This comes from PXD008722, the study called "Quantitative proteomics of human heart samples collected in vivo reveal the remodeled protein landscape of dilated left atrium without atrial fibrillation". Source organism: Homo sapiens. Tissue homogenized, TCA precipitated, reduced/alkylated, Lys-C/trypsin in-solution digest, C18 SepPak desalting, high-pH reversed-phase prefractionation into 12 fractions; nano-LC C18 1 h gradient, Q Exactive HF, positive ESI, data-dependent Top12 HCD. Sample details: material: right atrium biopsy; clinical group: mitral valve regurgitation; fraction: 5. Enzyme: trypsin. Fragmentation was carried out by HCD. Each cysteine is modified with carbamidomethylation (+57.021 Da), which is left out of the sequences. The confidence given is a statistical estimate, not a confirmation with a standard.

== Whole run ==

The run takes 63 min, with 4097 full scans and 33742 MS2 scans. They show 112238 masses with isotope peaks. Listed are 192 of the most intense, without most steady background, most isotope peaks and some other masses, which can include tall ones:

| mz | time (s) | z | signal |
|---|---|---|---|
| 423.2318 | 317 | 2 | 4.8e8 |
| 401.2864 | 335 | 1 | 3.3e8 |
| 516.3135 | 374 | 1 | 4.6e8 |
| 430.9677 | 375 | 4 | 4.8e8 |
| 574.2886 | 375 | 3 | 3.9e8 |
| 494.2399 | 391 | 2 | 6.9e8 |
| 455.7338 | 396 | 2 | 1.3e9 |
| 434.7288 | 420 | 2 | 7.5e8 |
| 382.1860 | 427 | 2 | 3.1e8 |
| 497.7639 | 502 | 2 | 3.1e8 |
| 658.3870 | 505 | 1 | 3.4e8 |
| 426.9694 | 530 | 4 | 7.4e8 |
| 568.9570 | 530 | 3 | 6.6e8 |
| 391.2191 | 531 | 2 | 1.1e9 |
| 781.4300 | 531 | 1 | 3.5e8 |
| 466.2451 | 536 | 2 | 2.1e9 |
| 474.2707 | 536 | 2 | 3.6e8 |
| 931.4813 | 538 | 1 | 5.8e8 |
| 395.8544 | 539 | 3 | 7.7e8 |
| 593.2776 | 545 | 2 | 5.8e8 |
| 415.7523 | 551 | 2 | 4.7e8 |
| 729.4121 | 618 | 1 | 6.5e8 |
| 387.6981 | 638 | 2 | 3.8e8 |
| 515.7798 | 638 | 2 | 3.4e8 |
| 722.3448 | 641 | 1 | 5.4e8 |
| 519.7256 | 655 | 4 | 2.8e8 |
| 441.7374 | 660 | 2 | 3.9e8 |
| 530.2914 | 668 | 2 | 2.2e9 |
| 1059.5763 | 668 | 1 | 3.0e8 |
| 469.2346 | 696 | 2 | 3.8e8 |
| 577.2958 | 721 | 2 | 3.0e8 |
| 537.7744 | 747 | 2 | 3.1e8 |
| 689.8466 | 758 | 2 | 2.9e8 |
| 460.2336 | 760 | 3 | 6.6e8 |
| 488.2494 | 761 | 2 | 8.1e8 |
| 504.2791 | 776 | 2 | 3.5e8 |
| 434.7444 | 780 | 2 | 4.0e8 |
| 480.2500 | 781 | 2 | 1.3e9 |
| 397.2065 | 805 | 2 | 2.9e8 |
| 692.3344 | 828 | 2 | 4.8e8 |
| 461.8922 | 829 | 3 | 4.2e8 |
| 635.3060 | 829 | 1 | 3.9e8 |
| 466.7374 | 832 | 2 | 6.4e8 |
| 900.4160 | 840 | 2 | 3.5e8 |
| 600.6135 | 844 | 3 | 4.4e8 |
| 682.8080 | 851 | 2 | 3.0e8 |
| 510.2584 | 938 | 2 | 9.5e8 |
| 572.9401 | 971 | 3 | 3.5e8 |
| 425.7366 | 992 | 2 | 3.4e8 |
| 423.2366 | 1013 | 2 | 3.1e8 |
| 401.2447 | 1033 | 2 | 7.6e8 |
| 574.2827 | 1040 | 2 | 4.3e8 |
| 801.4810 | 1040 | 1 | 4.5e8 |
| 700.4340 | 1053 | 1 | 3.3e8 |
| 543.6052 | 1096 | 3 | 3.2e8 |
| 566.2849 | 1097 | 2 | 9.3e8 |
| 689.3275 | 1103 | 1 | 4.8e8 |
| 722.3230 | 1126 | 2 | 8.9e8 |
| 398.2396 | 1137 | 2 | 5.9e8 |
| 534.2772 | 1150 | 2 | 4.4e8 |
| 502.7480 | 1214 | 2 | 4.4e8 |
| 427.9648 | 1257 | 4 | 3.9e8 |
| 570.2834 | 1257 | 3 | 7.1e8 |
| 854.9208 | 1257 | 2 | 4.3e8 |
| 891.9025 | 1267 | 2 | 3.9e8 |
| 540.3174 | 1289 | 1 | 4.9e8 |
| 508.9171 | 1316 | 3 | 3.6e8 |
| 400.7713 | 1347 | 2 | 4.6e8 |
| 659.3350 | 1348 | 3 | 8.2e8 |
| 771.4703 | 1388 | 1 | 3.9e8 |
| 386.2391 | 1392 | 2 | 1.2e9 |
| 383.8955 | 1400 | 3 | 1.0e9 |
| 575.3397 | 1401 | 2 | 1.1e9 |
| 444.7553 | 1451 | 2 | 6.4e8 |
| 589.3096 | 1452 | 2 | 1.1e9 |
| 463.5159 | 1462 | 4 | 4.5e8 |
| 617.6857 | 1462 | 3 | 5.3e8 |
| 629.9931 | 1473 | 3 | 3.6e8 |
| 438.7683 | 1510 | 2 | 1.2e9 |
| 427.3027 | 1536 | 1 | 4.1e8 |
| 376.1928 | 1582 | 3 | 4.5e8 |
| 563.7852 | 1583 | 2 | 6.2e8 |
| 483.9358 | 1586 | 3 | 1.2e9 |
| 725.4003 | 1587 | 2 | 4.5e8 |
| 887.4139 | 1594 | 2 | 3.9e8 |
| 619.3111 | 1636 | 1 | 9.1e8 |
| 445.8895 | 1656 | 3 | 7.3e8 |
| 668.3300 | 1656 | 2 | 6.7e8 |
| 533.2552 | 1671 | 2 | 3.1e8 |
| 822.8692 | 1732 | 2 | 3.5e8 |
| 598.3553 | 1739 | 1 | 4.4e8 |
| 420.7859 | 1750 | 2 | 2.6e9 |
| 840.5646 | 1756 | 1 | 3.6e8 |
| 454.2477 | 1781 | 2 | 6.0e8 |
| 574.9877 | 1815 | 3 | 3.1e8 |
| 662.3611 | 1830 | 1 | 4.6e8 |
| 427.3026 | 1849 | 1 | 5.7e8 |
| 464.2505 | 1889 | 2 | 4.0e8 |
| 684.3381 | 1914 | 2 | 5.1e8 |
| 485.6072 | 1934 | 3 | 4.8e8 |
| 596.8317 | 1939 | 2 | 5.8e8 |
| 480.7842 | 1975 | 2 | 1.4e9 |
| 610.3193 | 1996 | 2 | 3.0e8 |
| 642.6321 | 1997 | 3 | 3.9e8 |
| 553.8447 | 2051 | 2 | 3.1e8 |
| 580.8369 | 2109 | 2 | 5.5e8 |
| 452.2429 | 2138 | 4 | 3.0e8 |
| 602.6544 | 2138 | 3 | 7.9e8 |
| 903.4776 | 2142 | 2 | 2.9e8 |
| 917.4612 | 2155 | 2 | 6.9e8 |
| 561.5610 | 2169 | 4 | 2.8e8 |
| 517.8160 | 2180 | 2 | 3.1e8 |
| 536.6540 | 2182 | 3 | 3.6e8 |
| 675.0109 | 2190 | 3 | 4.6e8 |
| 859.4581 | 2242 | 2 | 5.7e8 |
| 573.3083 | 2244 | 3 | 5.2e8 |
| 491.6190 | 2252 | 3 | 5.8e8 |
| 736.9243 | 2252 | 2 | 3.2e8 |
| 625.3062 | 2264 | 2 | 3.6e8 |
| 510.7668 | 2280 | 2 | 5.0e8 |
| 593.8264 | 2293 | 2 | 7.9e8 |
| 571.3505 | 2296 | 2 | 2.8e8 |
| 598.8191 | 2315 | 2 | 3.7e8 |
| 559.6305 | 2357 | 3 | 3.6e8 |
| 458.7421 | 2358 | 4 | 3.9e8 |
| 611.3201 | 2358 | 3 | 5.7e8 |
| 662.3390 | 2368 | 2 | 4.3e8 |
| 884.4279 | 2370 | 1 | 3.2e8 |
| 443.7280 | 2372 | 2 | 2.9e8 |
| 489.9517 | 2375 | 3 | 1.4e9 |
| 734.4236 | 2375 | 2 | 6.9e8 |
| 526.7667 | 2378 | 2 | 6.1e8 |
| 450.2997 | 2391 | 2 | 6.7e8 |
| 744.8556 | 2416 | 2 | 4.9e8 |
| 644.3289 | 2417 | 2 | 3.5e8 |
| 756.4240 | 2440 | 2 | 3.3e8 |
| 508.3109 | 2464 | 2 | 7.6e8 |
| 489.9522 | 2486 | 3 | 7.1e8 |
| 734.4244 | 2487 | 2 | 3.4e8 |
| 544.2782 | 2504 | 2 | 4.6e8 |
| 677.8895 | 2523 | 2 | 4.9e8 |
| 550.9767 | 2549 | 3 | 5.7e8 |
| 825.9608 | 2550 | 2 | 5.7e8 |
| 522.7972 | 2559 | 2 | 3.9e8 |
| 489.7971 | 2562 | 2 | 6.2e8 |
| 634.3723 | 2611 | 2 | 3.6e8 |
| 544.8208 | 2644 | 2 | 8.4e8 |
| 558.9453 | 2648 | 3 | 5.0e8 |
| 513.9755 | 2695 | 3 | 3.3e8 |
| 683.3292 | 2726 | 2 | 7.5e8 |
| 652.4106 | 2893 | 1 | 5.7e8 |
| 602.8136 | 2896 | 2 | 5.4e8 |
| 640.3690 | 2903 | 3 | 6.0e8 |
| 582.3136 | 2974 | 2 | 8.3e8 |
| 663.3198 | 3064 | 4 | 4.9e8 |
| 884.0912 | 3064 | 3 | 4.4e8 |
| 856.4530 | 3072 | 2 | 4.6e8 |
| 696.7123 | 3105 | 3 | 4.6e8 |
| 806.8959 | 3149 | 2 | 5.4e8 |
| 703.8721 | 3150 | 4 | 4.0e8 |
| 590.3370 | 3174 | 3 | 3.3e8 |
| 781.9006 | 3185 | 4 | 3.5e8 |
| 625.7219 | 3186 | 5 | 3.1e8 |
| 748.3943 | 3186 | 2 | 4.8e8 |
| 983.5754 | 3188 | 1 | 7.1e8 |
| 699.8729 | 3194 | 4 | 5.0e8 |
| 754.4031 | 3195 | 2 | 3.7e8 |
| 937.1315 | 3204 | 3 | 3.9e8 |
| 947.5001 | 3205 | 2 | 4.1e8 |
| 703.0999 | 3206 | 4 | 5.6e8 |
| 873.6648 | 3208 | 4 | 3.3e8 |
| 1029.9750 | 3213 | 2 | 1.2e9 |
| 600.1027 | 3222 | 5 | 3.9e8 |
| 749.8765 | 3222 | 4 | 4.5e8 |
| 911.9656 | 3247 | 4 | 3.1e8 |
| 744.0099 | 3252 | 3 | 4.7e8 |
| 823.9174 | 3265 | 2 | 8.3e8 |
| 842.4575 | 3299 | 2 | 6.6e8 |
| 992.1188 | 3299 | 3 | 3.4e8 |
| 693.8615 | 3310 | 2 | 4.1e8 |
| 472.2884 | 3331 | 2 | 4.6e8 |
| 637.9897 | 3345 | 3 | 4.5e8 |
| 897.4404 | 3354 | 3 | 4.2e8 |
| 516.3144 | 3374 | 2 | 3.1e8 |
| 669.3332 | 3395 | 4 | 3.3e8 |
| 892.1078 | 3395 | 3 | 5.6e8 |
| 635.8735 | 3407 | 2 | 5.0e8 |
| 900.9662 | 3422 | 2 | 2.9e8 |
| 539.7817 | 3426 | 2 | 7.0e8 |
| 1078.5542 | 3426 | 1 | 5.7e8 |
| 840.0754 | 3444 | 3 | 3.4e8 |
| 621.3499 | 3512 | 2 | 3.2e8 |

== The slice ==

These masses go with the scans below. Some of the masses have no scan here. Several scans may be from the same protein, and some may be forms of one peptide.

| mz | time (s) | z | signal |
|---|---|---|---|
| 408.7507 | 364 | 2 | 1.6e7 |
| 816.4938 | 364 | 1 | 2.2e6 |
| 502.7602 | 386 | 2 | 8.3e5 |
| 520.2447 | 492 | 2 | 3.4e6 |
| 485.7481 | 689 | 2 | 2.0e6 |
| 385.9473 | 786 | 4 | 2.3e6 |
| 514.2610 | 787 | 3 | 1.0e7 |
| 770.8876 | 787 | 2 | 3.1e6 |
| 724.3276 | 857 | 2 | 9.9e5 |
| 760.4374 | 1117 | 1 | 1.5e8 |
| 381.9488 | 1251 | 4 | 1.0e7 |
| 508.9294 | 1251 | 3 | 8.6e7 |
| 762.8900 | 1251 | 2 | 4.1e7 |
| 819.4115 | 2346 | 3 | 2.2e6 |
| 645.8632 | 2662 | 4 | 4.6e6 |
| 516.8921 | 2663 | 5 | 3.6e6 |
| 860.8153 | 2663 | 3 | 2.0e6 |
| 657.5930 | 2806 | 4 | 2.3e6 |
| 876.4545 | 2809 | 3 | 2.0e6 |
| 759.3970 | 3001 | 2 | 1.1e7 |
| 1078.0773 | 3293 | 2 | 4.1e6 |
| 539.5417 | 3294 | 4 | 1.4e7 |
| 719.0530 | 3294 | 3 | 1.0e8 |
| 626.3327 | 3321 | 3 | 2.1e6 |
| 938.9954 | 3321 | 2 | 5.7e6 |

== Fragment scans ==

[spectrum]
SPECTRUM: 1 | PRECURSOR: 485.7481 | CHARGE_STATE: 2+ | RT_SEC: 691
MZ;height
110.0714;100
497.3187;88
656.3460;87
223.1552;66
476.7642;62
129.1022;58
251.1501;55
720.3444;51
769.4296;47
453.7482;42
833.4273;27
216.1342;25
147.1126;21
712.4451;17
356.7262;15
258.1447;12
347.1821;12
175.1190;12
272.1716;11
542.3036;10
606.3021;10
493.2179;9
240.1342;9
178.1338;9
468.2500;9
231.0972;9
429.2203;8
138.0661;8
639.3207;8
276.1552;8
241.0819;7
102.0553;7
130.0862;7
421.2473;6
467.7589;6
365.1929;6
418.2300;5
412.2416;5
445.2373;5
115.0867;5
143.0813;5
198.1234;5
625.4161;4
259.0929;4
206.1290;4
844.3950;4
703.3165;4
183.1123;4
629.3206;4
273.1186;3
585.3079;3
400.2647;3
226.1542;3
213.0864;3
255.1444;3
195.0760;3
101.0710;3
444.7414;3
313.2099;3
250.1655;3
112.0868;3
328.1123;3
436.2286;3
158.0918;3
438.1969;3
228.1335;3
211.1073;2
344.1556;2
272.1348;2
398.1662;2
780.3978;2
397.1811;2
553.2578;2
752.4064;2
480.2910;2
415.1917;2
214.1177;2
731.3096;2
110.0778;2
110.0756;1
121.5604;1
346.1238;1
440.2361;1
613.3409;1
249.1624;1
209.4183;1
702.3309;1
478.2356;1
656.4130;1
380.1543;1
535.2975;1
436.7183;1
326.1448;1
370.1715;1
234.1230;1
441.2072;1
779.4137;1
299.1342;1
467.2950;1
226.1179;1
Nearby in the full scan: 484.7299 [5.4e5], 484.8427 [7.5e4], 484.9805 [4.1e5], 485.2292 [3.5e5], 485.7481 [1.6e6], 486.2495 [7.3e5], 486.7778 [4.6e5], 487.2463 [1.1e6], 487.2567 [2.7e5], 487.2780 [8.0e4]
Match: HLNLGM[Oxidation]NR
Match confidence: 99%
Protein: Ras suppressor protein 1 (RSU1, Q15404)
Matched peaks: imm. H = 110.07, imm. R-NH3 = 112.09, y1-NH3 = 158.09, y1 = 175.12, a2 = 223.16, b2 = 251.15, y2-NH3 = 272.13, b3-H2O = 347.18, b3 = 365.19, y4-CH4SO = 429.22, p-CH4SO^2 = 453.75, y4 = 493.22, b5 = 535.30, y5-CH4SO = 542.30, y5 = 606.30, y6-CH4SO = 656.35, y6-NH3 = 703.32, y6 = 720.34, y7-CH4SO = 769.43, y7 = 833.43

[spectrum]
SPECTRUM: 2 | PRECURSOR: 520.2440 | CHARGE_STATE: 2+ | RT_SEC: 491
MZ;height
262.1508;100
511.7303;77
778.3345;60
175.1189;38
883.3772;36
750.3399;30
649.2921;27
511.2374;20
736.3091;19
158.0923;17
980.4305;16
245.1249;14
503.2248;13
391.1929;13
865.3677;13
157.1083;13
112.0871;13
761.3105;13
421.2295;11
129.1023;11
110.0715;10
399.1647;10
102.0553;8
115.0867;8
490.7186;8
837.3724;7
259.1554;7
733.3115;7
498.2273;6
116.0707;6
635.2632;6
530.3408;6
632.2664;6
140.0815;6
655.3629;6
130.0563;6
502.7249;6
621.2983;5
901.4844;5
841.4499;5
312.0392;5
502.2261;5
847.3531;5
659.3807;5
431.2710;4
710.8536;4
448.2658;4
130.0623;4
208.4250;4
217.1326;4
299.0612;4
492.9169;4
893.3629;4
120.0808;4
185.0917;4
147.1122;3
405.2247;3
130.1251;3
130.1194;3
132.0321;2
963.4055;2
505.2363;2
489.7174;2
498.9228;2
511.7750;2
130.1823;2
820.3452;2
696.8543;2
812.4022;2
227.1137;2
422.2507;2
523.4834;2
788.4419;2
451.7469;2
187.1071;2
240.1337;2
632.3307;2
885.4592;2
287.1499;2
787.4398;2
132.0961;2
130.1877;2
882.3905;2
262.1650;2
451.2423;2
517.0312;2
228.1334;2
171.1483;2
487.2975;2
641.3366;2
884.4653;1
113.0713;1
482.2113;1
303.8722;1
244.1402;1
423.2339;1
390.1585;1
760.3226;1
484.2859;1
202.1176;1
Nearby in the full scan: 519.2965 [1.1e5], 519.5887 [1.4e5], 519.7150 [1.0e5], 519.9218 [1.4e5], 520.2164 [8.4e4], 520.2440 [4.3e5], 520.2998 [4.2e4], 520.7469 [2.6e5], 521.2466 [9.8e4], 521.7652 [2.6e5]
Match: RFTDEESR
Match confidence: 99%
Protein: Bcl-2-associated transcription factor 1 (BCLAF1, Q9NYF8)
Matched peaks: imm. E = 102.06, imm. R-NH3 = 112.09, imm. F = 120.08, y1-H2O = 157.11, y1-NH3 = 158.09, y1 = 175.12, y2-H2O = 244.14, y2-NH3 = 245.12, y2 = 262.15, b2-NH3 = 287.15, y3 = 391.19, b3 = 405.22, y4-H2O = 502.23, b4-NH3 = 503.22, p-H2O^2 = 511.24, p-NH3^2 = 511.73, a5 = 621.30, b5-NH3 = 632.27, y5 = 635.26, b5 = 649.29, y6 = 736.31, a6 = 750.34, b6-H2O = 760.32, b6-NH3 = 761.31, b6 = 778.33, a7 = 837.37, b7-H2O = 847.35, b7 = 865.37, y7 = 883.38

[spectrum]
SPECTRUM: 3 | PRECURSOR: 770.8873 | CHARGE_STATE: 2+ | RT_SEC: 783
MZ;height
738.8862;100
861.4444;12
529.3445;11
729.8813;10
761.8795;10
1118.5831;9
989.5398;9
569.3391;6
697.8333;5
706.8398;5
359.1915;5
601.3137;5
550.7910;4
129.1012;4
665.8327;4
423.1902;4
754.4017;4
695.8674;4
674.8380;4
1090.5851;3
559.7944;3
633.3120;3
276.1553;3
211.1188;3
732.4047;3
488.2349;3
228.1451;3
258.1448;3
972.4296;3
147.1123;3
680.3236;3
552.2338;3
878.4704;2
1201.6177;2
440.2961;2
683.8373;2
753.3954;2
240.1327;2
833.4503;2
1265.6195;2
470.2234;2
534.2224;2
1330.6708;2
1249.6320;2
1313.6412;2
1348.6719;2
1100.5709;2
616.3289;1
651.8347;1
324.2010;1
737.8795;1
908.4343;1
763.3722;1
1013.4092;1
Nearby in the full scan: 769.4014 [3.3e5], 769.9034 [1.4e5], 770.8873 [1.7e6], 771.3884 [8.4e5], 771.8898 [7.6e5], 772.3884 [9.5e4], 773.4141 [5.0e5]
Match: ARIVEYEKEM[Oxidation]EK
Match confidence: 99%
Protein: ATP synthase peripheral stalk subunit d, mitochondrial (ATP5PD, O75947)
Matched peaks: y1-H2O = 129.10, y1 = 147.11, b2-NH3 = 211.12, b2 = 228.15, y2-H2O = 258.14, y2 = 276.16, b3-NH3 = 324.20, y3-CH4SO = 359.19, y3 = 423.19, b4 = 440.30, y4-CH4SO = 488.23, y4-H2O = 534.22, b9-H2O^2 = 550.79, y4 = 552.23, b9^2 = 559.79, b5 = 569.34, y5-CH4SO = 616.33, b10^2 = 633.31, y5 = 680.32, b11^2 = 697.83, b6 = 732.40, p-CH4SO^2 = 738.89, p-H2O^2 = 761.88, a7 = 833.45, b7 = 861.44, y7-CH4SO = 908.43, y7 = 972.43, b8 = 989.54, a9 = 1090.59, b9-H2O = 1100.57, b9 = 1118.58, b10-CH4SO = 1201.62, y10-CH4SO = 1249.63, b10 = 1265.62

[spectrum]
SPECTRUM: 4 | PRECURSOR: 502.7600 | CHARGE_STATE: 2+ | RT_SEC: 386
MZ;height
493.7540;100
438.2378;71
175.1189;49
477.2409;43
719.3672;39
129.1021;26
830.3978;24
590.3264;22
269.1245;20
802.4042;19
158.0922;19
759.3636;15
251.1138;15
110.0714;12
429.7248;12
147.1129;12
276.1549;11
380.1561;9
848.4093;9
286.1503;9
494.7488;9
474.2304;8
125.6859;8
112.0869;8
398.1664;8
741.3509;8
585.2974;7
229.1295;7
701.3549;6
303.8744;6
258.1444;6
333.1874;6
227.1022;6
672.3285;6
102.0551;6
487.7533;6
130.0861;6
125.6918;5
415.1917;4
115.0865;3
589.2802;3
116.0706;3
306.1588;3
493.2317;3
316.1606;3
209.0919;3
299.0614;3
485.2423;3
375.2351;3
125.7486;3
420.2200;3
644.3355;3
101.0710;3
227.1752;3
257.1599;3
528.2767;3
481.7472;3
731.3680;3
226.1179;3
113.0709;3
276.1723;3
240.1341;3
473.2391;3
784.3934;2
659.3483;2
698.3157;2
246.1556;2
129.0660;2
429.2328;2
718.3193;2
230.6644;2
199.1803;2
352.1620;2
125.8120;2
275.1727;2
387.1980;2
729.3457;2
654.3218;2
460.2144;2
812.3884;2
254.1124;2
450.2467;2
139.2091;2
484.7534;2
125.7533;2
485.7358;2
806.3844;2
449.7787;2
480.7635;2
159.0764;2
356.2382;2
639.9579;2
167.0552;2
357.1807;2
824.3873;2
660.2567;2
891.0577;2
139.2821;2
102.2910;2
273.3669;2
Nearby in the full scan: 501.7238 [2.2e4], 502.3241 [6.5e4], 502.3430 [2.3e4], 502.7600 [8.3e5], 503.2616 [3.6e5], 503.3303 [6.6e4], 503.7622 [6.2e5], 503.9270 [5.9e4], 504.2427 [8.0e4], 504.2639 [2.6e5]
Match: ERELGSSAR
Match confidence: 99%
Protein: DDB1- and CUL4-associated factor 8 (DCAF8, Q5TAQ9)
Matched peaks: a1 = 102.06, imm. R-NH3 = 112.09, y1-NH3 = 158.09, int. SA = 159.08, y1 = 175.12, y2-NH3 = 229.13, int. LGS-H2O = 240.13, y2 = 246.16, int. LGS = 258.14, b2-NH3 = 269.12, b2 = 286.15, y3-NH3 = 316.16, y3 = 333.19, a3 = 387.20, b3-NH3 = 398.17, b3 = 415.19, y4 = 420.22, y8-H2O^2 = 429.23, y8-NH3^2 = 429.72, y8^2 = 438.24, y5-NH3 = 460.21, y5 = 477.24, p-H2O^2 = 493.75, b4 = 528.28, b5 = 585.30, y6 = 590.33, a6 = 644.34, b6-H2O = 654.32, b6 = 672.33, y7-H2O = 701.35, y7 = 719.37, a7 = 731.37, b7-H2O = 741.35, b7 = 759.36, a8 = 802.40, b8-H2O = 812.39, b8 = 830.40

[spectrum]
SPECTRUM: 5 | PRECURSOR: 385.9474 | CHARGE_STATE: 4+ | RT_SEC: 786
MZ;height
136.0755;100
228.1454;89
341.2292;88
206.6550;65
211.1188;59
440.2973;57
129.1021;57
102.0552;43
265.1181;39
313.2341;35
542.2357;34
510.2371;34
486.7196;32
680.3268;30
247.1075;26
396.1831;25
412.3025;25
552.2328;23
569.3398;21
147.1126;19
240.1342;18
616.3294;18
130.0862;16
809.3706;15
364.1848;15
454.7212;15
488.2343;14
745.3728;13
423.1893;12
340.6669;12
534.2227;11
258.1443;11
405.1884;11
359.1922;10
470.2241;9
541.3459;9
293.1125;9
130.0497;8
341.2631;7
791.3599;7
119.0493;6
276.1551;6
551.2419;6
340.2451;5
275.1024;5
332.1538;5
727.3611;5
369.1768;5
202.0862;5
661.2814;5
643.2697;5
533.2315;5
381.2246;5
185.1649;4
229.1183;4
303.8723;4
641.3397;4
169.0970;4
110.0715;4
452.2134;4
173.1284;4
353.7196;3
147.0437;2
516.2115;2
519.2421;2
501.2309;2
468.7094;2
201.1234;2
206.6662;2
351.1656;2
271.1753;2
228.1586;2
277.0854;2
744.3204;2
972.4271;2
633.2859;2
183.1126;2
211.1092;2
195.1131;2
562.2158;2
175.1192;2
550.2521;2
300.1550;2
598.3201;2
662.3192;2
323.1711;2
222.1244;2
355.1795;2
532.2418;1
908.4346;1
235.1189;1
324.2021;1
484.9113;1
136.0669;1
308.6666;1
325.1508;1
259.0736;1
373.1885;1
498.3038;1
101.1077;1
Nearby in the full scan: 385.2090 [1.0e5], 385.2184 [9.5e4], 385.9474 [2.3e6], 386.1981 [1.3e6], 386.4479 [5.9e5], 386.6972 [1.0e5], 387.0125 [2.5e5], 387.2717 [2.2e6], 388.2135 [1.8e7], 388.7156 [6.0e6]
The same neutral mass as scan 3, in a different charge state and at about the same time. The peaks in common include scan 3's b4, b5, y1, y2, y3, y4, y5 and y7.
Match: ARIVEYEKEM[Oxidation]EK
Match confidence: 99%
Protein: ATP synthase peripheral stalk subunit d, mitochondrial (ATP5PD, O75947)
Matched peaks: imm. K = 101.11, imm. E = 102.06, y1-H2O = 129.10, y1-NH3 = 130.09, imm. Y = 136.08, y1 = 147.11, int. VE-CO = 201.12, int. VE-H2O = 211.11, b2-NH3 = 211.12, b2 = 228.15, int. VE = 229.12, y2-H2O = 258.14, int. EM[Oxidation]-H2O = 259.07, int. EY-CO = 265.12, int. EY-H2O = 275.10, y2 = 276.16, int. EM[Oxidation] = 277.09, int. EY = 293.11, y5-CH4SO^2 = 308.67, a3 = 313.23, b3-NH3 = 324.20, y5-NH3^2 = 332.15, y5^2 = 340.67, b3 = 341.23, y3-CH4SO = 359.19, y6-CH4SO^2 = 373.19, y6-H2O^2 = 396.18, y6^2 = 405.19, a4 = 412.30, y3 = 423.19, b4 = 440.30, y7-CH4SO^2 = 454.72, y7^2 = 486.72, y4-CH4SO = 488.23, int. RIVE = 498.30, y8-CH4SO^2 = 519.24, y4-H2O = 534.22, a5 = 541.35, y8-H2O^2 = 542.24, int. EYEK = 550.25, y8^2 = 551.24, y4 = 552.23, b5 = 569.34, y5-CH4SO = 616.33, y5-H2O = 662.32, y5 = 680.33, y6-CH4SO = 745.37, y6-H2O = 791.36, y6 = 809.37, y7-CH4SO = 908.43, y7 = 972.43

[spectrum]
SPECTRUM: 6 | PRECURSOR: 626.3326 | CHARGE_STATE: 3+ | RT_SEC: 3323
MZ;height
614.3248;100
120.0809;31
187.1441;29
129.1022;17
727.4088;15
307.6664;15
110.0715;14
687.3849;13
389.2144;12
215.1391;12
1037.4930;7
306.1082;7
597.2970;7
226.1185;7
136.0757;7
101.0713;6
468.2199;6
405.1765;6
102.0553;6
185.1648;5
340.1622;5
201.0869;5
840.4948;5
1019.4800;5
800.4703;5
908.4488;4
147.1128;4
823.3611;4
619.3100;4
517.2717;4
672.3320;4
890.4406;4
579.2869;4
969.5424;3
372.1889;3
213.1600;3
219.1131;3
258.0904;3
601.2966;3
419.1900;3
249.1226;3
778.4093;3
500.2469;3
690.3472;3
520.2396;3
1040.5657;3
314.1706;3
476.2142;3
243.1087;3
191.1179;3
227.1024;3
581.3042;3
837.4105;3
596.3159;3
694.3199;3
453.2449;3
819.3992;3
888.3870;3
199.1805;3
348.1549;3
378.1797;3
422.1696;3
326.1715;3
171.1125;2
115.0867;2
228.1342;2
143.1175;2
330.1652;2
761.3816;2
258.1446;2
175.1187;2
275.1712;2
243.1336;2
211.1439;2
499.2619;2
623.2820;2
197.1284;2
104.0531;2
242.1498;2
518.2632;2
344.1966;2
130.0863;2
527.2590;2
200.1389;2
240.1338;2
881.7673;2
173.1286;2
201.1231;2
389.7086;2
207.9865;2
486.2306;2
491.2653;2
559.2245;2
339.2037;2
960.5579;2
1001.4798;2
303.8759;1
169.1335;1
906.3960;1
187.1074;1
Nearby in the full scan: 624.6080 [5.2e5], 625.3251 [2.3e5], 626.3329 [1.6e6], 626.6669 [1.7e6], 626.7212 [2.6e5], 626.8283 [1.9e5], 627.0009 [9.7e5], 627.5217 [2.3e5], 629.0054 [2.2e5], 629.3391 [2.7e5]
Match: TIDW[Trp->Kynurenin]VAFAEIIPQNQK
Match confidence: 90%
Protein: ATP synthase peripheral stalk subunit d, mitochondrial (ATP5PD, O75947)
Matched peaks: imm. Q = 101.07, imm. E = 102.06, imm. F = 120.08, y1-H2O = 129.10, y1-NH3 = 130.09, int. VA-CO = 143.12, y1 = 147.11, int. VA = 171.11, a2 = 187.14, int. AF-CO = 191.12, b2-H2O = 197.13, int. AE = 201.09, int. IP = 211.14, b2 = 215.14, int. AF = 219.11, int. PQ = 226.12, int. QN = 243.11, int. EI = 243.13, y2-NH3 = 258.14, y2 = 275.17, int. DW[Trp->Kynurenin] = 306.11, y5^2 = 307.67, int. AEI = 314.17, b3 = 330.17, int. IPQ = 339.20, int. PQN = 340.16, int. FAE = 348.15, y3-NH3 = 372.19, y3 = 389.21, int. DW[Trp->Kynurenin]V = 405.18, int. IDW[Trp->Kynurenin] = 419.19, int. IPQN = 453.24, int. PQNQ = 468.22, int. DW[Trp->Kynurenin]VA = 476.21, y4-H2O = 499.26, y4-NH3 = 500.25, y4 = 517.27, int. IDW[Trp->Kynurenin]V = 518.26, b4 = 520.24, y5-NH3 = 597.30, b5-H2O = 601.30, y5 = 614.32, b5 = 619.31, b6-H2O = 672.33, b6 = 690.35, y6 = 727.41, b7-H2O = 819.40, b7 = 837.41, y7 = 840.49, b8-H2O = 890.44, b8 = 908.45, y8 = 969.54, b9-H2O = 1019.48, b9 = 1037.49, y9 = 1040.57

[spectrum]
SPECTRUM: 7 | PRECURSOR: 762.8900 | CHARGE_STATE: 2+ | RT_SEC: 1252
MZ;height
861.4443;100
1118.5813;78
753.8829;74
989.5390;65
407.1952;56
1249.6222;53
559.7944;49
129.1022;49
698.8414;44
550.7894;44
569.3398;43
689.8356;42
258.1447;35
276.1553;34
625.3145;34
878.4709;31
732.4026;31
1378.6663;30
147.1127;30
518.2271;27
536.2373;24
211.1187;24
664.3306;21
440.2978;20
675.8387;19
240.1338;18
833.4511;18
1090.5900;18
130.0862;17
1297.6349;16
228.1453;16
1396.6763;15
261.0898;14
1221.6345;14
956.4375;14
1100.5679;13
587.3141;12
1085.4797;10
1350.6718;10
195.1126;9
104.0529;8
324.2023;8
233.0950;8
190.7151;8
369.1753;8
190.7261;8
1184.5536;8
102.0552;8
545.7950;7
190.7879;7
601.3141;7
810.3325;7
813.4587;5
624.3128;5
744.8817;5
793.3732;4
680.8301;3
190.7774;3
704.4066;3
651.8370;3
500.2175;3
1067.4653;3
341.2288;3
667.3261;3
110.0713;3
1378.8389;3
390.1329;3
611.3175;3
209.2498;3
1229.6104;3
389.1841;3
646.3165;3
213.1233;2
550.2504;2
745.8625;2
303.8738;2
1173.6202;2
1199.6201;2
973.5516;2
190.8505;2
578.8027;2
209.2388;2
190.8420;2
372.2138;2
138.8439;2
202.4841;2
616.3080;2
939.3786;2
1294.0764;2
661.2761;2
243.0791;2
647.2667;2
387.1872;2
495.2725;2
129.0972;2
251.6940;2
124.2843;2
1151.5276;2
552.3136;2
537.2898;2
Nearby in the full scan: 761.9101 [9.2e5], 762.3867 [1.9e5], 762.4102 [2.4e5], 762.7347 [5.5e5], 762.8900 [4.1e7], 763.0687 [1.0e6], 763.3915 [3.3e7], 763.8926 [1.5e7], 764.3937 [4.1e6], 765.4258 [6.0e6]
Relative to scan 3, this peptide measures about 15.99 Da lighter. Shared peaks include that scan's b5, b6, b7, b8, b9, b9^2, y1 and y2. Shifted by that mass, divided by the ion's charge: that scan's b10 to 1249.62, b10^2 to 625.31, b11^2 to 689.84, y3 to 407.20, y4 to 536.24.
Match: ARIVEYEKEMEK
Match confidence: 99%
Protein: ATP synthase peripheral stalk subunit d, mitochondrial (ATP5PD, O75947)
Matched peaks: imm. E = 102.06, imm. M = 104.05, y1-H2O = 129.10, y1-NH3 = 130.09, y1 = 147.11, b2-NH3 = 211.12, b2 = 228.15, int. EM-CO = 233.10, int. EM-H2O = 243.08, y2-H2O = 258.14, int. EM = 261.09, y2 = 276.16, b3-NH3 = 324.20, b3 = 341.23, int. EKE-H2O = 369.18, int. EKE = 387.19, y3-H2O = 389.18, int. EME = 390.13, y3 = 407.20, b4 = 440.30, b8^2 = 495.27, y4-H2O = 518.23, y4 = 536.24, int. EYEK = 550.25, b9-H2O^2 = 550.79, b5-NH3 = 552.31, b9^2 = 559.79, b5 = 569.34, b10-H2O^2 = 616.31, b10^2 = 625.31, y5-H2O = 646.32, y5 = 664.33, b11-H2O^2 = 680.83, b11^2 = 689.84, a6 = 704.41, b6 = 732.40, p-H2O^2 = 753.88, y6 = 793.37, a7 = 833.45, b7 = 861.44, y7 = 956.44, b8 = 989.54, y8-H2O = 1067.47, y8 = 1085.48, a9 = 1090.59, b9-H2O = 1100.57, b9 = 1118.58, y9 = 1184.55, a10 = 1221.63, b10 = 1249.62, y10 = 1297.63, a11 = 1350.67, b11 = 1378.67

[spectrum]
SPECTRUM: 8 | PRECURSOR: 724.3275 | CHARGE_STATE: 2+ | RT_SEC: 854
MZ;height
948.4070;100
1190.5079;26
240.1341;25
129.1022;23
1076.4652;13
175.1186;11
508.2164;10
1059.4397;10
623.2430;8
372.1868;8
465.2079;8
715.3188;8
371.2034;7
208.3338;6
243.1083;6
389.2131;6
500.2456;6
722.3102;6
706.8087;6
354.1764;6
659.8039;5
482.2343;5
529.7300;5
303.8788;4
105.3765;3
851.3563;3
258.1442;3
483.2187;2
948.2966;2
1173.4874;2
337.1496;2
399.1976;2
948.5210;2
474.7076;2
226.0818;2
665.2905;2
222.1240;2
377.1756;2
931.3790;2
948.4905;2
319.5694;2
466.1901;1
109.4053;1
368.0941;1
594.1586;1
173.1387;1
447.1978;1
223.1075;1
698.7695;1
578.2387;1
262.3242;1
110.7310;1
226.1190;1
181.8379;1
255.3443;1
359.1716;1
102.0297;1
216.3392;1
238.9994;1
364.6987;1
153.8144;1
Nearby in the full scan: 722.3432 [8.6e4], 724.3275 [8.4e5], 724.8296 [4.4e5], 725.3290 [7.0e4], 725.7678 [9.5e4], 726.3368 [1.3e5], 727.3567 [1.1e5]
Match: EKNQPEVDMSDR
Match confidence: 99%
Protein: Ras suppressor protein 1 (RSU1, Q15404)
Matched peaks: y1 = 175.12, int. QP = 226.12, b2-H2O = 240.13, int. NQ = 243.11, b2 = 258.14, b3-H2O = 354.18, int. KNQ = 371.20, b3 = 372.19, y3 = 377.18, y8-NH3^2 = 466.19, y8^2 = 474.71, b4-H2O = 482.23, b4-NH3 = 483.22, b4 = 500.25, y4 = 508.22, y9-H2O^2 = 529.73, y5 = 623.24, y11^2 = 659.80, p-H2O^2 = 715.32, y6 = 722.31, y7 = 851.36, y8-NH3 = 931.38, y8 = 948.41, y9-NH3 = 1059.44, y9 = 1076.47, y10-NH3 = 1173.49, y10 = 1190.51

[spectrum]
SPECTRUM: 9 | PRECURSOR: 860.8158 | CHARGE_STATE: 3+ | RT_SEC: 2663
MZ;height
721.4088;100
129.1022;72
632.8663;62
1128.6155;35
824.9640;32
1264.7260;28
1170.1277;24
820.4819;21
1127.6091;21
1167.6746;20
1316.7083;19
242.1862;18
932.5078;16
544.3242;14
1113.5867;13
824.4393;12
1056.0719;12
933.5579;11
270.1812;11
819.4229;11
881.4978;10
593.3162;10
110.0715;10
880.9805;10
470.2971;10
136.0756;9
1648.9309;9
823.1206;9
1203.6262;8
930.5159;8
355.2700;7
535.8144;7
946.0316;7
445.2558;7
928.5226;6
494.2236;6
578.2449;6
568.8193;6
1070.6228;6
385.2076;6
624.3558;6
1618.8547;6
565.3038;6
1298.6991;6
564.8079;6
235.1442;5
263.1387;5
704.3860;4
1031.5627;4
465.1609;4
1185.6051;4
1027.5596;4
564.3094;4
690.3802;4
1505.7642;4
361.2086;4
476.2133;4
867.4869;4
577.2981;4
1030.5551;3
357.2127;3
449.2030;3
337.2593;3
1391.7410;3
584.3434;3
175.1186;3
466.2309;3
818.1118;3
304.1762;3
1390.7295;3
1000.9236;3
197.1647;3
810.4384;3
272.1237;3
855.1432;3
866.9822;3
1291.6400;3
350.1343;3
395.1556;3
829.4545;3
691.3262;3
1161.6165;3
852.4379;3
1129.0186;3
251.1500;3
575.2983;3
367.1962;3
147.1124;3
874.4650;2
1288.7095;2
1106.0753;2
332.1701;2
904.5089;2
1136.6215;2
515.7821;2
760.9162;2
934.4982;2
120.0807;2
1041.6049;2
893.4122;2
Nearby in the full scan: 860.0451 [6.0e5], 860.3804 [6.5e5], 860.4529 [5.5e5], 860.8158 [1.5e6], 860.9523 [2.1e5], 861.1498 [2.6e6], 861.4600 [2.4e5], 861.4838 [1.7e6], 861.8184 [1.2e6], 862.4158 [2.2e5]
Match: IKLDGYELPSSLPPHLVPPSHRK
Match confidence: 99%
Protein: EH domain-containing protein 4 (EHD4, Q9H223)
Matched peaks: imm. H = 110.07, y1-H2O = 129.10, imm. Y = 136.08, y1 = 147.11, b2 = 242.19, int. HL = 251.15, int. PSS = 272.12, int. PPH = 332.17, b3-H2O = 337.26, int. GYE = 350.13, b3 = 355.27, int. KLD = 357.21, y6^2 = 361.21, int. LPSS = 385.21, int. LPPH = 445.26, int. LDGY = 449.20, int. DGYE = 465.16, b4 = 470.30, y9^2 = 535.81, int. PPHLV = 544.32, y10^2 = 584.34, b11-H2O^2 = 593.32, y5 = 624.36, y11^2 = 632.87, b6 = 690.38, y6-NH3 = 704.39, y6 = 721.41, b7 = 819.42, y7 = 820.48, y22^3 = 823.12, b15^2 = 824.44, y15^2 = 824.96, p-NH3^3 = 855.14, b16^2 = 880.98, a8 = 904.51, b17^2 = 930.52, b8 = 932.51, y8 = 933.56, y17^2 = 946.03, b19^2 = 1027.56, y19^2 = 1056.07, y9 = 1070.62, y20^2 = 1113.59, y21-NH3^2 = 1161.62, y10 = 1167.67, y21^2 = 1170.13, b11-H2O = 1185.61, b11 = 1203.63, y11 = 1264.73, a12 = 1288.71, b12-H2O = 1298.70, b12 = 1316.71, y15 = 1648.93

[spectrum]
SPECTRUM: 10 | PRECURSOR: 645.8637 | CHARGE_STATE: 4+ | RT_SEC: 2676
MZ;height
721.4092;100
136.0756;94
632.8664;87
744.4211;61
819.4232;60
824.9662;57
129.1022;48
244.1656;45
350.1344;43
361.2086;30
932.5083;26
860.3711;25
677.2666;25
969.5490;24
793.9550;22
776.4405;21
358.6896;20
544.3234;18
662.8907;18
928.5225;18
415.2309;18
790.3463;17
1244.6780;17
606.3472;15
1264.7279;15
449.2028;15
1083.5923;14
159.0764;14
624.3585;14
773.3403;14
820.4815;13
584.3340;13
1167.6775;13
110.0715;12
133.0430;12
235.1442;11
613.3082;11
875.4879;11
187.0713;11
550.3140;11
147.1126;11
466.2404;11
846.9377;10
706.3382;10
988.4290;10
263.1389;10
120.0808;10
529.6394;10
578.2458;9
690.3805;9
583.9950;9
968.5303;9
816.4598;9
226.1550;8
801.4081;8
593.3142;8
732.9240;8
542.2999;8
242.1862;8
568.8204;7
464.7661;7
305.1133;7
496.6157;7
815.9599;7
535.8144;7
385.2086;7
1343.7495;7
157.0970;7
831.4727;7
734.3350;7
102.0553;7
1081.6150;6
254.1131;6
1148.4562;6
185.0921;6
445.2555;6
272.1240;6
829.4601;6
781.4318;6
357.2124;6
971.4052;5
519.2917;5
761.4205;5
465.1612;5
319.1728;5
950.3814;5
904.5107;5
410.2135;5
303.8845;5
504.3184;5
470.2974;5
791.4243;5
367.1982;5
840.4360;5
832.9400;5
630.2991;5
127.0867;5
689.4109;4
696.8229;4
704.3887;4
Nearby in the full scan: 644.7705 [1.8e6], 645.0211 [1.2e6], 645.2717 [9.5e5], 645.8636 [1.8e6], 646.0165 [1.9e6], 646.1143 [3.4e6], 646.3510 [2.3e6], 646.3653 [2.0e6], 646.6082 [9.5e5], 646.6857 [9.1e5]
Same neutral mass as scan 9, at another charge and at about the same time. The peaks in common include that scan's y6, y6^2, y7, y9^2, y10, y11, y11^2 and y15^2.
Match: IKLDGYELPSSLPPHLVPPSHRK
Match confidence: 99%
Protein: EH domain-containing protein 4 (EHD4, Q9H223)
Matched peaks: imm. E = 102.06, imm. H = 110.07, y1-H2O = 129.10, imm. Y = 136.08, y1 = 147.11, int. PS-CO = 157.10, int. PS = 185.09, b2 = 242.19, int. PSS-H2O = 254.11, int. PSS = 272.12, int. GYE = 350.13, int. KLD = 357.21, y6^2 = 361.21, int. LPSS = 385.21, b7^2 = 410.21, int. LPPH = 445.26, int. LDGY = 449.20, int. DGYE = 465.16, b4 = 470.30, y9^2 = 535.81, int. PPHLV = 544.32, y15^3 = 550.31, b11-H2O^2 = 593.31, y5-H2O = 606.35, y5 = 624.36, y11^2 = 632.87, y12^2 = 689.41, b6 = 690.38, y19^3 = 704.39, y6 = 721.41, y13^2 = 732.92, y14^2 = 776.44, a7 = 791.42, b7-H2O = 801.41, y15-H2O^2 = 815.96, y15-NH3^2 = 816.46, b7 = 819.42, y7 = 820.48, y15^2 = 824.97, a8 = 904.51, b8 = 932.51, y10 = 1167.68, y11 = 1264.73
Looks chimeric with: HFNYDICQSCFFSGR, charge 3, m/z 646.61; its peaks: y3 = 319.17, y4 = 466.24, y5 = 613.31, b5 = 677.27, y6 = 773.34, b6 = 790.35, y7 = 860.37, b7 = 950.38, y8 = 988.43, y9 = 1148.46

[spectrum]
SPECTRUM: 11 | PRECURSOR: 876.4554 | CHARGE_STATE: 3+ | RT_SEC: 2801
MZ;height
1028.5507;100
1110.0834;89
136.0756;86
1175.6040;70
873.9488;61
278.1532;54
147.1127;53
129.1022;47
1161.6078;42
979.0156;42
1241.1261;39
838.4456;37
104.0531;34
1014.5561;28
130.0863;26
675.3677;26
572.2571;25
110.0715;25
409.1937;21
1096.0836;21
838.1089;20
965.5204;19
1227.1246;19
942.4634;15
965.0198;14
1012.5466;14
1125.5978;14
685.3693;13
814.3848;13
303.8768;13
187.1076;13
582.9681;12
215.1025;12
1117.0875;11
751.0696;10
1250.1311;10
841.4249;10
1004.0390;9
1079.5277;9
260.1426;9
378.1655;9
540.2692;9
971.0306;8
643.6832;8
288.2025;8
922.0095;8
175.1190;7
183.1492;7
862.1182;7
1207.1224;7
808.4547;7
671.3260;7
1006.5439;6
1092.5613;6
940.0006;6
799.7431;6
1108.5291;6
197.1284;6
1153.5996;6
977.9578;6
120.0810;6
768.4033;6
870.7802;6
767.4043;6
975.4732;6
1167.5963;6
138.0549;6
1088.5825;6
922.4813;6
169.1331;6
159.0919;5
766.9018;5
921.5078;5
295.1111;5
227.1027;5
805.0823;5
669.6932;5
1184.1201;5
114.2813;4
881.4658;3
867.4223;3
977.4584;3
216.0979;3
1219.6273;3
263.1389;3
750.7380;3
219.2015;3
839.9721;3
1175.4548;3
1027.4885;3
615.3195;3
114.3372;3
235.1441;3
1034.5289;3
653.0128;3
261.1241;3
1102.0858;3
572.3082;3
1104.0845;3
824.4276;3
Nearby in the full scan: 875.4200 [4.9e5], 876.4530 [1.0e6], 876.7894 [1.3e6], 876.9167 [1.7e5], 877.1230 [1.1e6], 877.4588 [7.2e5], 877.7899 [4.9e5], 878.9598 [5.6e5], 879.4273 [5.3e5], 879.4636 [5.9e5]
Match: DVYPEPPRRTPVQPNPIVYMMK
Match confidence: 99%
Protein: NADH dehydrogenase [ubiquinone] 1 beta subcomplex subunit 10 (NDUFB10, O96000)
Matched peaks: imm. M = 104.05, y1-H2O = 129.10, y1-NH3 = 130.09, imm. Y = 136.08, y1 = 147.11, int. PV-CO = 169.13, a2 = 187.11, int. PV = 197.13, b2 = 215.10, int. PE = 227.10, int. VY-CO = 235.14, y2-H2O = 260.14, y2-NH3 = 261.12, int. VY = 263.14, y2 = 278.15, int. YM = 295.11, b3 = 378.17, y3 = 409.19, y4 = 572.26, y5 = 671.33, y19^3 = 750.74, b13^2 = 768.40, y21^3 = 838.11, y21^3+i = 838.45, p-NH3^3 = 870.78, b15^2 = 873.95, y7 = 881.47, b16^2 = 922.48, b17^2 = 979.02, y17-NH3^2 = 1004.04, y17^2 = 1012.55, b18^2 = 1028.55, y9 = 1092.56, b19^2 = 1110.08, y19-NH3^2 = 1117.09, y19^2 = 1125.60, b20^2 = 1175.60, y20^2 = 1207.12, b21^2 = 1241.13

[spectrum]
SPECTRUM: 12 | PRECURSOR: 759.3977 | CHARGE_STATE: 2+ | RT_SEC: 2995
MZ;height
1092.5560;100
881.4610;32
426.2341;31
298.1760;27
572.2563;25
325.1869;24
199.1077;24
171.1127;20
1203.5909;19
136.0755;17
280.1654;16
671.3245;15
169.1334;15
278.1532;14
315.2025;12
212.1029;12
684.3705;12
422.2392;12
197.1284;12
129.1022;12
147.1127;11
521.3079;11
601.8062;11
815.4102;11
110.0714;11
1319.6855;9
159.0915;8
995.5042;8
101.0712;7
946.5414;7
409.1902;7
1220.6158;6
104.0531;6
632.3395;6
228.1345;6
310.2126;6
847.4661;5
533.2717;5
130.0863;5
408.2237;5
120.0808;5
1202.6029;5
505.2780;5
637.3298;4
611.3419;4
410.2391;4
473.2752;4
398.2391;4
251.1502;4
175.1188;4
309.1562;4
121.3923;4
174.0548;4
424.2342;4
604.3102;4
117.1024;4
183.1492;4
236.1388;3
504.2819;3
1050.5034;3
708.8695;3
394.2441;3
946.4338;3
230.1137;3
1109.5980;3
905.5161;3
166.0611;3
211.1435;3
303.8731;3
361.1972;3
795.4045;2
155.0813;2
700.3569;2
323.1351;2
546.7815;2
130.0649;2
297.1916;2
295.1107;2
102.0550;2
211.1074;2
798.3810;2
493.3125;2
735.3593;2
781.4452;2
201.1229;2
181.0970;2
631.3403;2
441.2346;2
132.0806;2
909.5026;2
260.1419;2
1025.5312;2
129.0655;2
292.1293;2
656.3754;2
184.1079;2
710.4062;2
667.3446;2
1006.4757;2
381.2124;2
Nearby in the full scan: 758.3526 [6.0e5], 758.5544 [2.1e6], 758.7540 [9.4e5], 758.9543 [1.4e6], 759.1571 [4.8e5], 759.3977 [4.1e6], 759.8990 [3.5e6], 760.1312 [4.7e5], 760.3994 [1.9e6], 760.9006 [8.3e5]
Compared with scan 11, this peptide measures about 1109.56 Da lighter. The peaks in common include scan 11's y1, y2, y3, y4, y5, y7 and y9.
Match: TPVQPNPIVYMMK
Match confidence: 99%
Protein: NADH dehydrogenase [ubiquinone] 1 beta subcomplex subunit 10 (NDUFB10, O96000)
Matched peaks: imm. Q = 101.07, imm. M = 104.05, y1-H2O = 129.10, y1-NH3 = 130.09, imm. Y = 136.08, y1 = 147.11, int. PV-CO = 169.13, a2 = 171.11, b2-H2O = 181.10, int. PI-CO = 183.15, int. PN-CO = 184.11, int. PV = 197.13, b2 = 199.11, int. PI = 211.14, int. PN = 212.10, int. VQ = 228.13, y2-H2O = 260.14, y2 = 278.15, b3-H2O = 280.17, int. YM = 295.11, b3 = 298.18, int. PNP = 309.16, int. PIV = 310.21, int. PVQ = 325.19, a4 = 398.24, b4-H2O = 408.22, y3 = 409.19, int. PVQP = 422.24, b4 = 426.23, y7^2 = 441.23, int. PIVY = 473.28, b5-H2O = 505.28, int. PNPIV = 521.31, y9^2 = 546.78, y4 = 572.26, b6 = 637.33, y5 = 671.32, int. PNPIVY = 684.37, y12-NH3^2 = 700.36, y12^2 = 708.87, int. PIVYMM = 735.36, b8 = 847.47, y7 = 881.46, b9 = 946.54, y8 = 995.50, y9 = 1092.56, b10 = 1109.60, y10-NH3 = 1203.59, y10 = 1220.62, y11 = 1319.69

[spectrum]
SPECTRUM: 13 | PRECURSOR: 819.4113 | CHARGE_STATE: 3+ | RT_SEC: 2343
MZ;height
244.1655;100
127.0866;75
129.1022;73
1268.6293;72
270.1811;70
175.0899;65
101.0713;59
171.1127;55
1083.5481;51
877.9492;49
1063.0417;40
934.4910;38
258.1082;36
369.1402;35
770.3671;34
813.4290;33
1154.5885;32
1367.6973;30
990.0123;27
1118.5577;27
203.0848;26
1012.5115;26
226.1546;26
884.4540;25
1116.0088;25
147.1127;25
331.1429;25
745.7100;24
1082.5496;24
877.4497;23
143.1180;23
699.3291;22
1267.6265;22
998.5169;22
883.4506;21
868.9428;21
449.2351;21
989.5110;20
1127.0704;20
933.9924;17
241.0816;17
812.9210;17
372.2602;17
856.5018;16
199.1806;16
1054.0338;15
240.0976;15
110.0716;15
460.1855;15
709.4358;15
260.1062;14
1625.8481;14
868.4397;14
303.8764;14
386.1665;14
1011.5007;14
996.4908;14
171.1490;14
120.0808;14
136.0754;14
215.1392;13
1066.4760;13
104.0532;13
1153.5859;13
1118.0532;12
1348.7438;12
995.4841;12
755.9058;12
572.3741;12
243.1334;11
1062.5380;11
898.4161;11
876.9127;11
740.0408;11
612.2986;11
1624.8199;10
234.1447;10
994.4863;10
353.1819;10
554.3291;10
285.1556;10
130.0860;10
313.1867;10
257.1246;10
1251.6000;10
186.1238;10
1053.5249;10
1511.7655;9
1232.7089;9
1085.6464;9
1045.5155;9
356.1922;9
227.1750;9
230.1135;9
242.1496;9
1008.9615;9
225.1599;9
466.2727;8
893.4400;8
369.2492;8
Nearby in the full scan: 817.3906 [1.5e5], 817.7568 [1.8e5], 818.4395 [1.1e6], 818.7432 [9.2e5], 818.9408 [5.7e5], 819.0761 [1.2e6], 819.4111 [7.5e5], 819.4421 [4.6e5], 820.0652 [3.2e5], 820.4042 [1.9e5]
Match: AMQEQLENYDFTKFHSLKPK as its M+2 isotope
Match confidence: 90%
Protein: EH domain-containing protein 4 (EHD4, Q9H223)
Matched peaks: imm. Q = 101.07, imm. M = 104.05, imm. H = 110.07, imm. F = 120.08, y1-H2O = 129.10, y1-NH3 = 130.09, imm. Y = 136.08, y1 = 147.11, a2 = 175.09, b2 = 203.08, y2-H2O = 226.15, y2 = 244.17, b3 = 331.14, y3 = 372.26, int. QEQ = 386.17, b4 = 460.19, y5 = 572.37, y6 = 709.44, y12^2 = 755.91, y13^2 = 812.92, y13^2+i = 813.43, y7 = 856.50, y14-H2O^2 = 868.44, y14-NH3^2 = 868.94, y14^2 = 877.45, y14^2+i = 877.95, y15^2 = 933.99, y15^2+i = 934.49, y16-NH3^2 = 989.51, y16-NH3^2+i = 990.01, y17-NH3^2 = 1054.03, y17^2 = 1062.54, y17^2+i = 1063.04, y9 = 1085.65, y18-NH3^2 = 1118.05, y18-NH3^2+i = 1118.56, y10 = 1232.71

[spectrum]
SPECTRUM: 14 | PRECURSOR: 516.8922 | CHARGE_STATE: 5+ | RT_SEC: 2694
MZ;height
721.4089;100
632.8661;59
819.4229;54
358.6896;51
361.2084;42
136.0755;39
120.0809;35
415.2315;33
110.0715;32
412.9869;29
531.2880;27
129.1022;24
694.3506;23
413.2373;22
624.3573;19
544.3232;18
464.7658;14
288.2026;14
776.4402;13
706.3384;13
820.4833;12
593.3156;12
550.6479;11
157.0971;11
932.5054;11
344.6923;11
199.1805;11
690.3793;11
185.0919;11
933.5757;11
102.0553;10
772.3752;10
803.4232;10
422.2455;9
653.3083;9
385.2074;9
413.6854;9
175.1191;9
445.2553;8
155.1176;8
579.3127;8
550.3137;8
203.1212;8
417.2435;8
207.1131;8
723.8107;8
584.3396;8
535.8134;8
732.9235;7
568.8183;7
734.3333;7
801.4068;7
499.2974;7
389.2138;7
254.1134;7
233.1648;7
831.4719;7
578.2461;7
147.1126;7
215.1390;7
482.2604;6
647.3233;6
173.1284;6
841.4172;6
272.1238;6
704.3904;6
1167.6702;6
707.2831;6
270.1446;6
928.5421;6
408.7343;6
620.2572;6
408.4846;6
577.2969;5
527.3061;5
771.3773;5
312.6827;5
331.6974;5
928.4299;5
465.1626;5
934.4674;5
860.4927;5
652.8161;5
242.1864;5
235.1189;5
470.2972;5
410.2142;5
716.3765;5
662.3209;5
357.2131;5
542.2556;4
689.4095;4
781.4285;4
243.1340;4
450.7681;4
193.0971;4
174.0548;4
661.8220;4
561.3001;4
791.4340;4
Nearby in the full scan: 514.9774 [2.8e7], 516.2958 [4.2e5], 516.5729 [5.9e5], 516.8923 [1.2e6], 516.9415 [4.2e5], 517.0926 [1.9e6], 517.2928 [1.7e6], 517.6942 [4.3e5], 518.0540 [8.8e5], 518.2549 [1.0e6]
The same neutral mass as scan 9, in a different charge state. Shared peaks include scan 9's y5, y6, y6^2, y7, y9^2, y10, y10^2 and y11^2.
Match: IKLDGYELPSSLPPHLVPPSHRK
Match confidence: 99%
Protein: EH domain-containing protein 4 (EHD4, Q9H223)
Matched peaks: imm. E = 102.06, imm. H = 110.07, y1-H2O = 129.10, imm. Y = 136.08, y1 = 147.11, int. PS-CO = 157.10, int. PS = 185.09, int. EL-CO = 215.14, int. PH = 235.12, b2 = 242.19, int. EL = 243.13, int. PSS-H2O = 254.11, int. PSS = 272.12, y5^2 = 312.68, int. KLD = 357.21, y6^2 = 361.21, int. LPSS = 385.21, b7^2 = 410.21, y11^3 = 422.25, int. LPPH = 445.26, int. DGYE = 465.16, b4 = 470.30, int. PSSLP = 482.26, y4 = 527.31, y9^2 = 535.81, int. PPHLV = 544.32, y15^3 = 550.31, y15^3+i = 550.65, int. PSSLPP = 579.31, y10^2 = 584.34, b11-H2O^2 = 593.32, y5 = 624.36, y11^2 = 632.87, y12^2 = 689.41, b6 = 690.38, y19^3 = 704.39, y6 = 721.41, y13^2 = 732.92, y14^2 = 776.44, a7 = 791.43, b7-H2O = 801.41, b7 = 819.42, y7 = 820.48, b8 = 932.51, y10 = 1167.67

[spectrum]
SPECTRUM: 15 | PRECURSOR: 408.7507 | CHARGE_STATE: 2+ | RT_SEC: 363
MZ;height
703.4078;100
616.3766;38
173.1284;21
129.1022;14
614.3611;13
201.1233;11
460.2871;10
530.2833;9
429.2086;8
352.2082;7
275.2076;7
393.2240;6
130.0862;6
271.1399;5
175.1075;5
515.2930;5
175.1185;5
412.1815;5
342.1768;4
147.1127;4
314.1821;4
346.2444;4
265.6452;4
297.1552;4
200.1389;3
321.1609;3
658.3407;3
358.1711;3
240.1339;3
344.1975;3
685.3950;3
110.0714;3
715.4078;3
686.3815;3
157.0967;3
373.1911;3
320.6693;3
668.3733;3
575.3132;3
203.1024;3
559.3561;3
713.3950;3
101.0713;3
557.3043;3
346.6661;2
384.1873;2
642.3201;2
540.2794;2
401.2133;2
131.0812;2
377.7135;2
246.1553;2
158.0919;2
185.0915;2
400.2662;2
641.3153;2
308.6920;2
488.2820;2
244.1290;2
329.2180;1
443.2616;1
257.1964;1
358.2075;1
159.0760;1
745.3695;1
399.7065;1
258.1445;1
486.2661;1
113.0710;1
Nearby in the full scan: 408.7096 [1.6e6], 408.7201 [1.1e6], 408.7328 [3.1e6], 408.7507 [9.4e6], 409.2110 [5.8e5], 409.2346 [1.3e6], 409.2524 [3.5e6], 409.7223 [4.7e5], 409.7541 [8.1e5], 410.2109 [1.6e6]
Match: ISGVNAKK
Match confidence: 99%
Protein: EH domain-containing protein 4 (EHD4, Q9H223)
Matched peaks: y1-H2O = 129.10, y1-NH3 = 130.09, y1 = 147.11, int. GV = 157.10, a2 = 173.13, int. AK = 200.14, b2 = 201.12, b3-H2O = 240.13, int. SGV = 244.13, y2-H2O = 257.20, b3 = 258.14, int. GVN = 271.14, y2 = 275.21, y6^2 = 308.69, int. NAK = 314.18, y3-NH3 = 329.22, int. GVNA = 342.18, y3 = 346.24, y7^2 = 352.21, int. SGVN = 358.17, y4-NH3 = 443.26, y4 = 460.29, y5 = 559.36, y6 = 616.38, y7-H2O = 685.40, y7-NH3 = 686.38, y7 = 703.41

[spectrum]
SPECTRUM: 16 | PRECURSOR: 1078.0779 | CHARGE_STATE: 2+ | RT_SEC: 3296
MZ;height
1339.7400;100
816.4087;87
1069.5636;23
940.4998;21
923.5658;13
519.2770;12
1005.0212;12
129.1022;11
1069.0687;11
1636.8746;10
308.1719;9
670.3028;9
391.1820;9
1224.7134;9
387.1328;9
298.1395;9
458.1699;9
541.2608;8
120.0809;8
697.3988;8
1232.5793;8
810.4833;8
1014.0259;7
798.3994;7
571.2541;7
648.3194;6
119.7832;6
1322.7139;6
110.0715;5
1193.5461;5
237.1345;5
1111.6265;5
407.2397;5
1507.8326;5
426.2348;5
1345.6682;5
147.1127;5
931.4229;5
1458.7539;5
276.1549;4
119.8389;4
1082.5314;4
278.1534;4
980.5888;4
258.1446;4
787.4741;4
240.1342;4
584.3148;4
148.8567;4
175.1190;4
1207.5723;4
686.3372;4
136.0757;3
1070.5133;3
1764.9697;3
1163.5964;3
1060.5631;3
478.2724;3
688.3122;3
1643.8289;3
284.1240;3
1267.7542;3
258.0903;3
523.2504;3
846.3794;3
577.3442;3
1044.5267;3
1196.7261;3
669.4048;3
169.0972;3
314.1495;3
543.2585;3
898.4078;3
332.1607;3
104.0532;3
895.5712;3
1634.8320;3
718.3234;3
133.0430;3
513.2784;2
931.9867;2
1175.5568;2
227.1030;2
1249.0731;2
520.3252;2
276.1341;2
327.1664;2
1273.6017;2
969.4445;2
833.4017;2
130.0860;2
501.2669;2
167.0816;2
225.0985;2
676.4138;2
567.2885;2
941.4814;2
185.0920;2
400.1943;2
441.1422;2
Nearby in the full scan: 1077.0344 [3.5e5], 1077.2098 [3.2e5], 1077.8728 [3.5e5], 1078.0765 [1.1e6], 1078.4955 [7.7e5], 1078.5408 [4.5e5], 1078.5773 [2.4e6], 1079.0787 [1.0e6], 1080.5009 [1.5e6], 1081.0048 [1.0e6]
Match: NRELAILLGMLDPAEKDEK
Match confidence: 99%
Protein: Peroxiredoxin-6 (PRDX6, P30041)
Matched peaks: imm. M = 104.05, y1-H2O = 129.10, y1-NH3 = 130.09, y1 = 147.11, int. PA = 169.10, y2-H2O = 258.14, y2 = 276.15, int. DPA = 284.12, int. PAE = 298.14, y3 = 391.18, b3 = 400.19, int. PAEK = 426.23, y4-H2O = 501.27, b4 = 513.28, y4 = 519.28, int. PAEKD = 541.26, b5-NH3 = 567.29, b5 = 584.31, y5 = 648.32, a6 = 669.40, int. PAEKDE = 670.30, b6 = 697.40, y7-H2O = 798.40, b7 = 810.48, y7 = 816.41, a8 = 895.57, b8 = 923.57, b17-NH3^2 = 931.99, b17^2 = 940.50, b9 = 980.59, b18^2 = 1005.02, y9 = 1044.53, p-H2O^2 = 1069.07, p-NH3^2 = 1069.56, b10 = 1111.63, y10 = 1175.56, b11 = 1224.71, y11 = 1232.58, b12-NH3 = 1322.71, b12 = 1339.74, y12 = 1345.67, y13 = 1458.75, b14 = 1507.83, b15 = 1636.87, b16 = 1764.97

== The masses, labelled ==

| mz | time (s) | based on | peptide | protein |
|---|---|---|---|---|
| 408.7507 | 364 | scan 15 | ISGVNAKK | EHD4 |
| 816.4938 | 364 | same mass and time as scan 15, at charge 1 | ISGVNAKK | EHD4 |
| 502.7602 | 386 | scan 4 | ERELGSSAR | DCAF8 |
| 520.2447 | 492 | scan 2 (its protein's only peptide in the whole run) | RFTDEESR | BCLAF1 (rests on one peptide) |
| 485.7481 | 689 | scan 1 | HLNLGM[Oxidation]NR | RSU1 |
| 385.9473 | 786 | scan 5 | ARIVEYEKEM[Oxidation]EK | ATP5PD |
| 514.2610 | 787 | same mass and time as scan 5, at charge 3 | ARIVEYEKEM[Oxidation]EK | ATP5PD |
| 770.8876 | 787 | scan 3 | ARIVEYEKEM[Oxidation]EK | ATP5PD |
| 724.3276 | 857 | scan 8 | EKNQPEVDMSDR | RSU1 |
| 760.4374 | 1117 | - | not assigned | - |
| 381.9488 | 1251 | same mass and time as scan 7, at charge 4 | ARIVEYEKEMEK | ATP5PD |
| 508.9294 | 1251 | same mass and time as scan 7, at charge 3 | ARIVEYEKEMEK | ATP5PD |
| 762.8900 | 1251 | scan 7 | ARIVEYEKEMEK | ATP5PD |
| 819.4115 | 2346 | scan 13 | AMQEQLENYDFTKFHSLKPK as its M+2 isotope | EHD4 |
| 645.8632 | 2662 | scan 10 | IKLDGYELPSSLPPHLVPPSHRK | EHD4 |
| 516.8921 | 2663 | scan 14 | IKLDGYELPSSLPPHLVPPSHRK | EHD4 |
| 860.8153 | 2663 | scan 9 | IKLDGYELPSSLPPHLVPPSHRK | EHD4 |
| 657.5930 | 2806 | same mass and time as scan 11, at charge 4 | DVYPEPPRRTPVQPNPIVYMMK | NDUFB10 |
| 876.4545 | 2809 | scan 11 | DVYPEPPRRTPVQPNPIVYMMK | NDUFB10 |
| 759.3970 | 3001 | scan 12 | TPVQPNPIVYMMK | NDUFB10 |
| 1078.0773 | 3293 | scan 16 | NRELAILLGMLDPAEKDEK | PRDX6 |
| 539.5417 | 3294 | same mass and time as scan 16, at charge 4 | NRELAILLGMLDPAEKDEK | PRDX6 |
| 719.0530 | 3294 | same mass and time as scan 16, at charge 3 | NRELAILLGMLDPAEKDEK | PRDX6 |
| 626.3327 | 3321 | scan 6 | TIDW[Trp->Kynurenin]VAFAEIIPQNQK | ATP5PD |
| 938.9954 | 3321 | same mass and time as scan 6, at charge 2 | TIDW[Trp->Kynurenin]VAFAEIIPQNQK | ATP5PD |

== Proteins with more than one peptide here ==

- Scans 1 and 8: 2 peptides of Ras suppressor protein 1 (RSU1, Q15404). These scans cover residues 14-25 and 90-97 of its 277 residues.
- Scans 3, 5, 6 and 7: 2 peptides of ATP synthase peripheral stalk subunit d, mitochondrial (ATP5PD, O75947). These scans cover residues 10-25 and 110-121 of its 161 residues.
- Scans 9, 10, 13, 14 and 15: 3 peptides of EH domain-containing protein 4 (EHD4, Q9H223). These scans cover residues 361-380, 465-472 and 513-535 of its 541 residues.
- Scans 11 and 12: 2 peptides of NADH dehydrogenase [ubiquinone] 1 beta subcomplex subunit 10 (NDUFB10, O96000). These scans cover residues 8-29 of its 172 residues.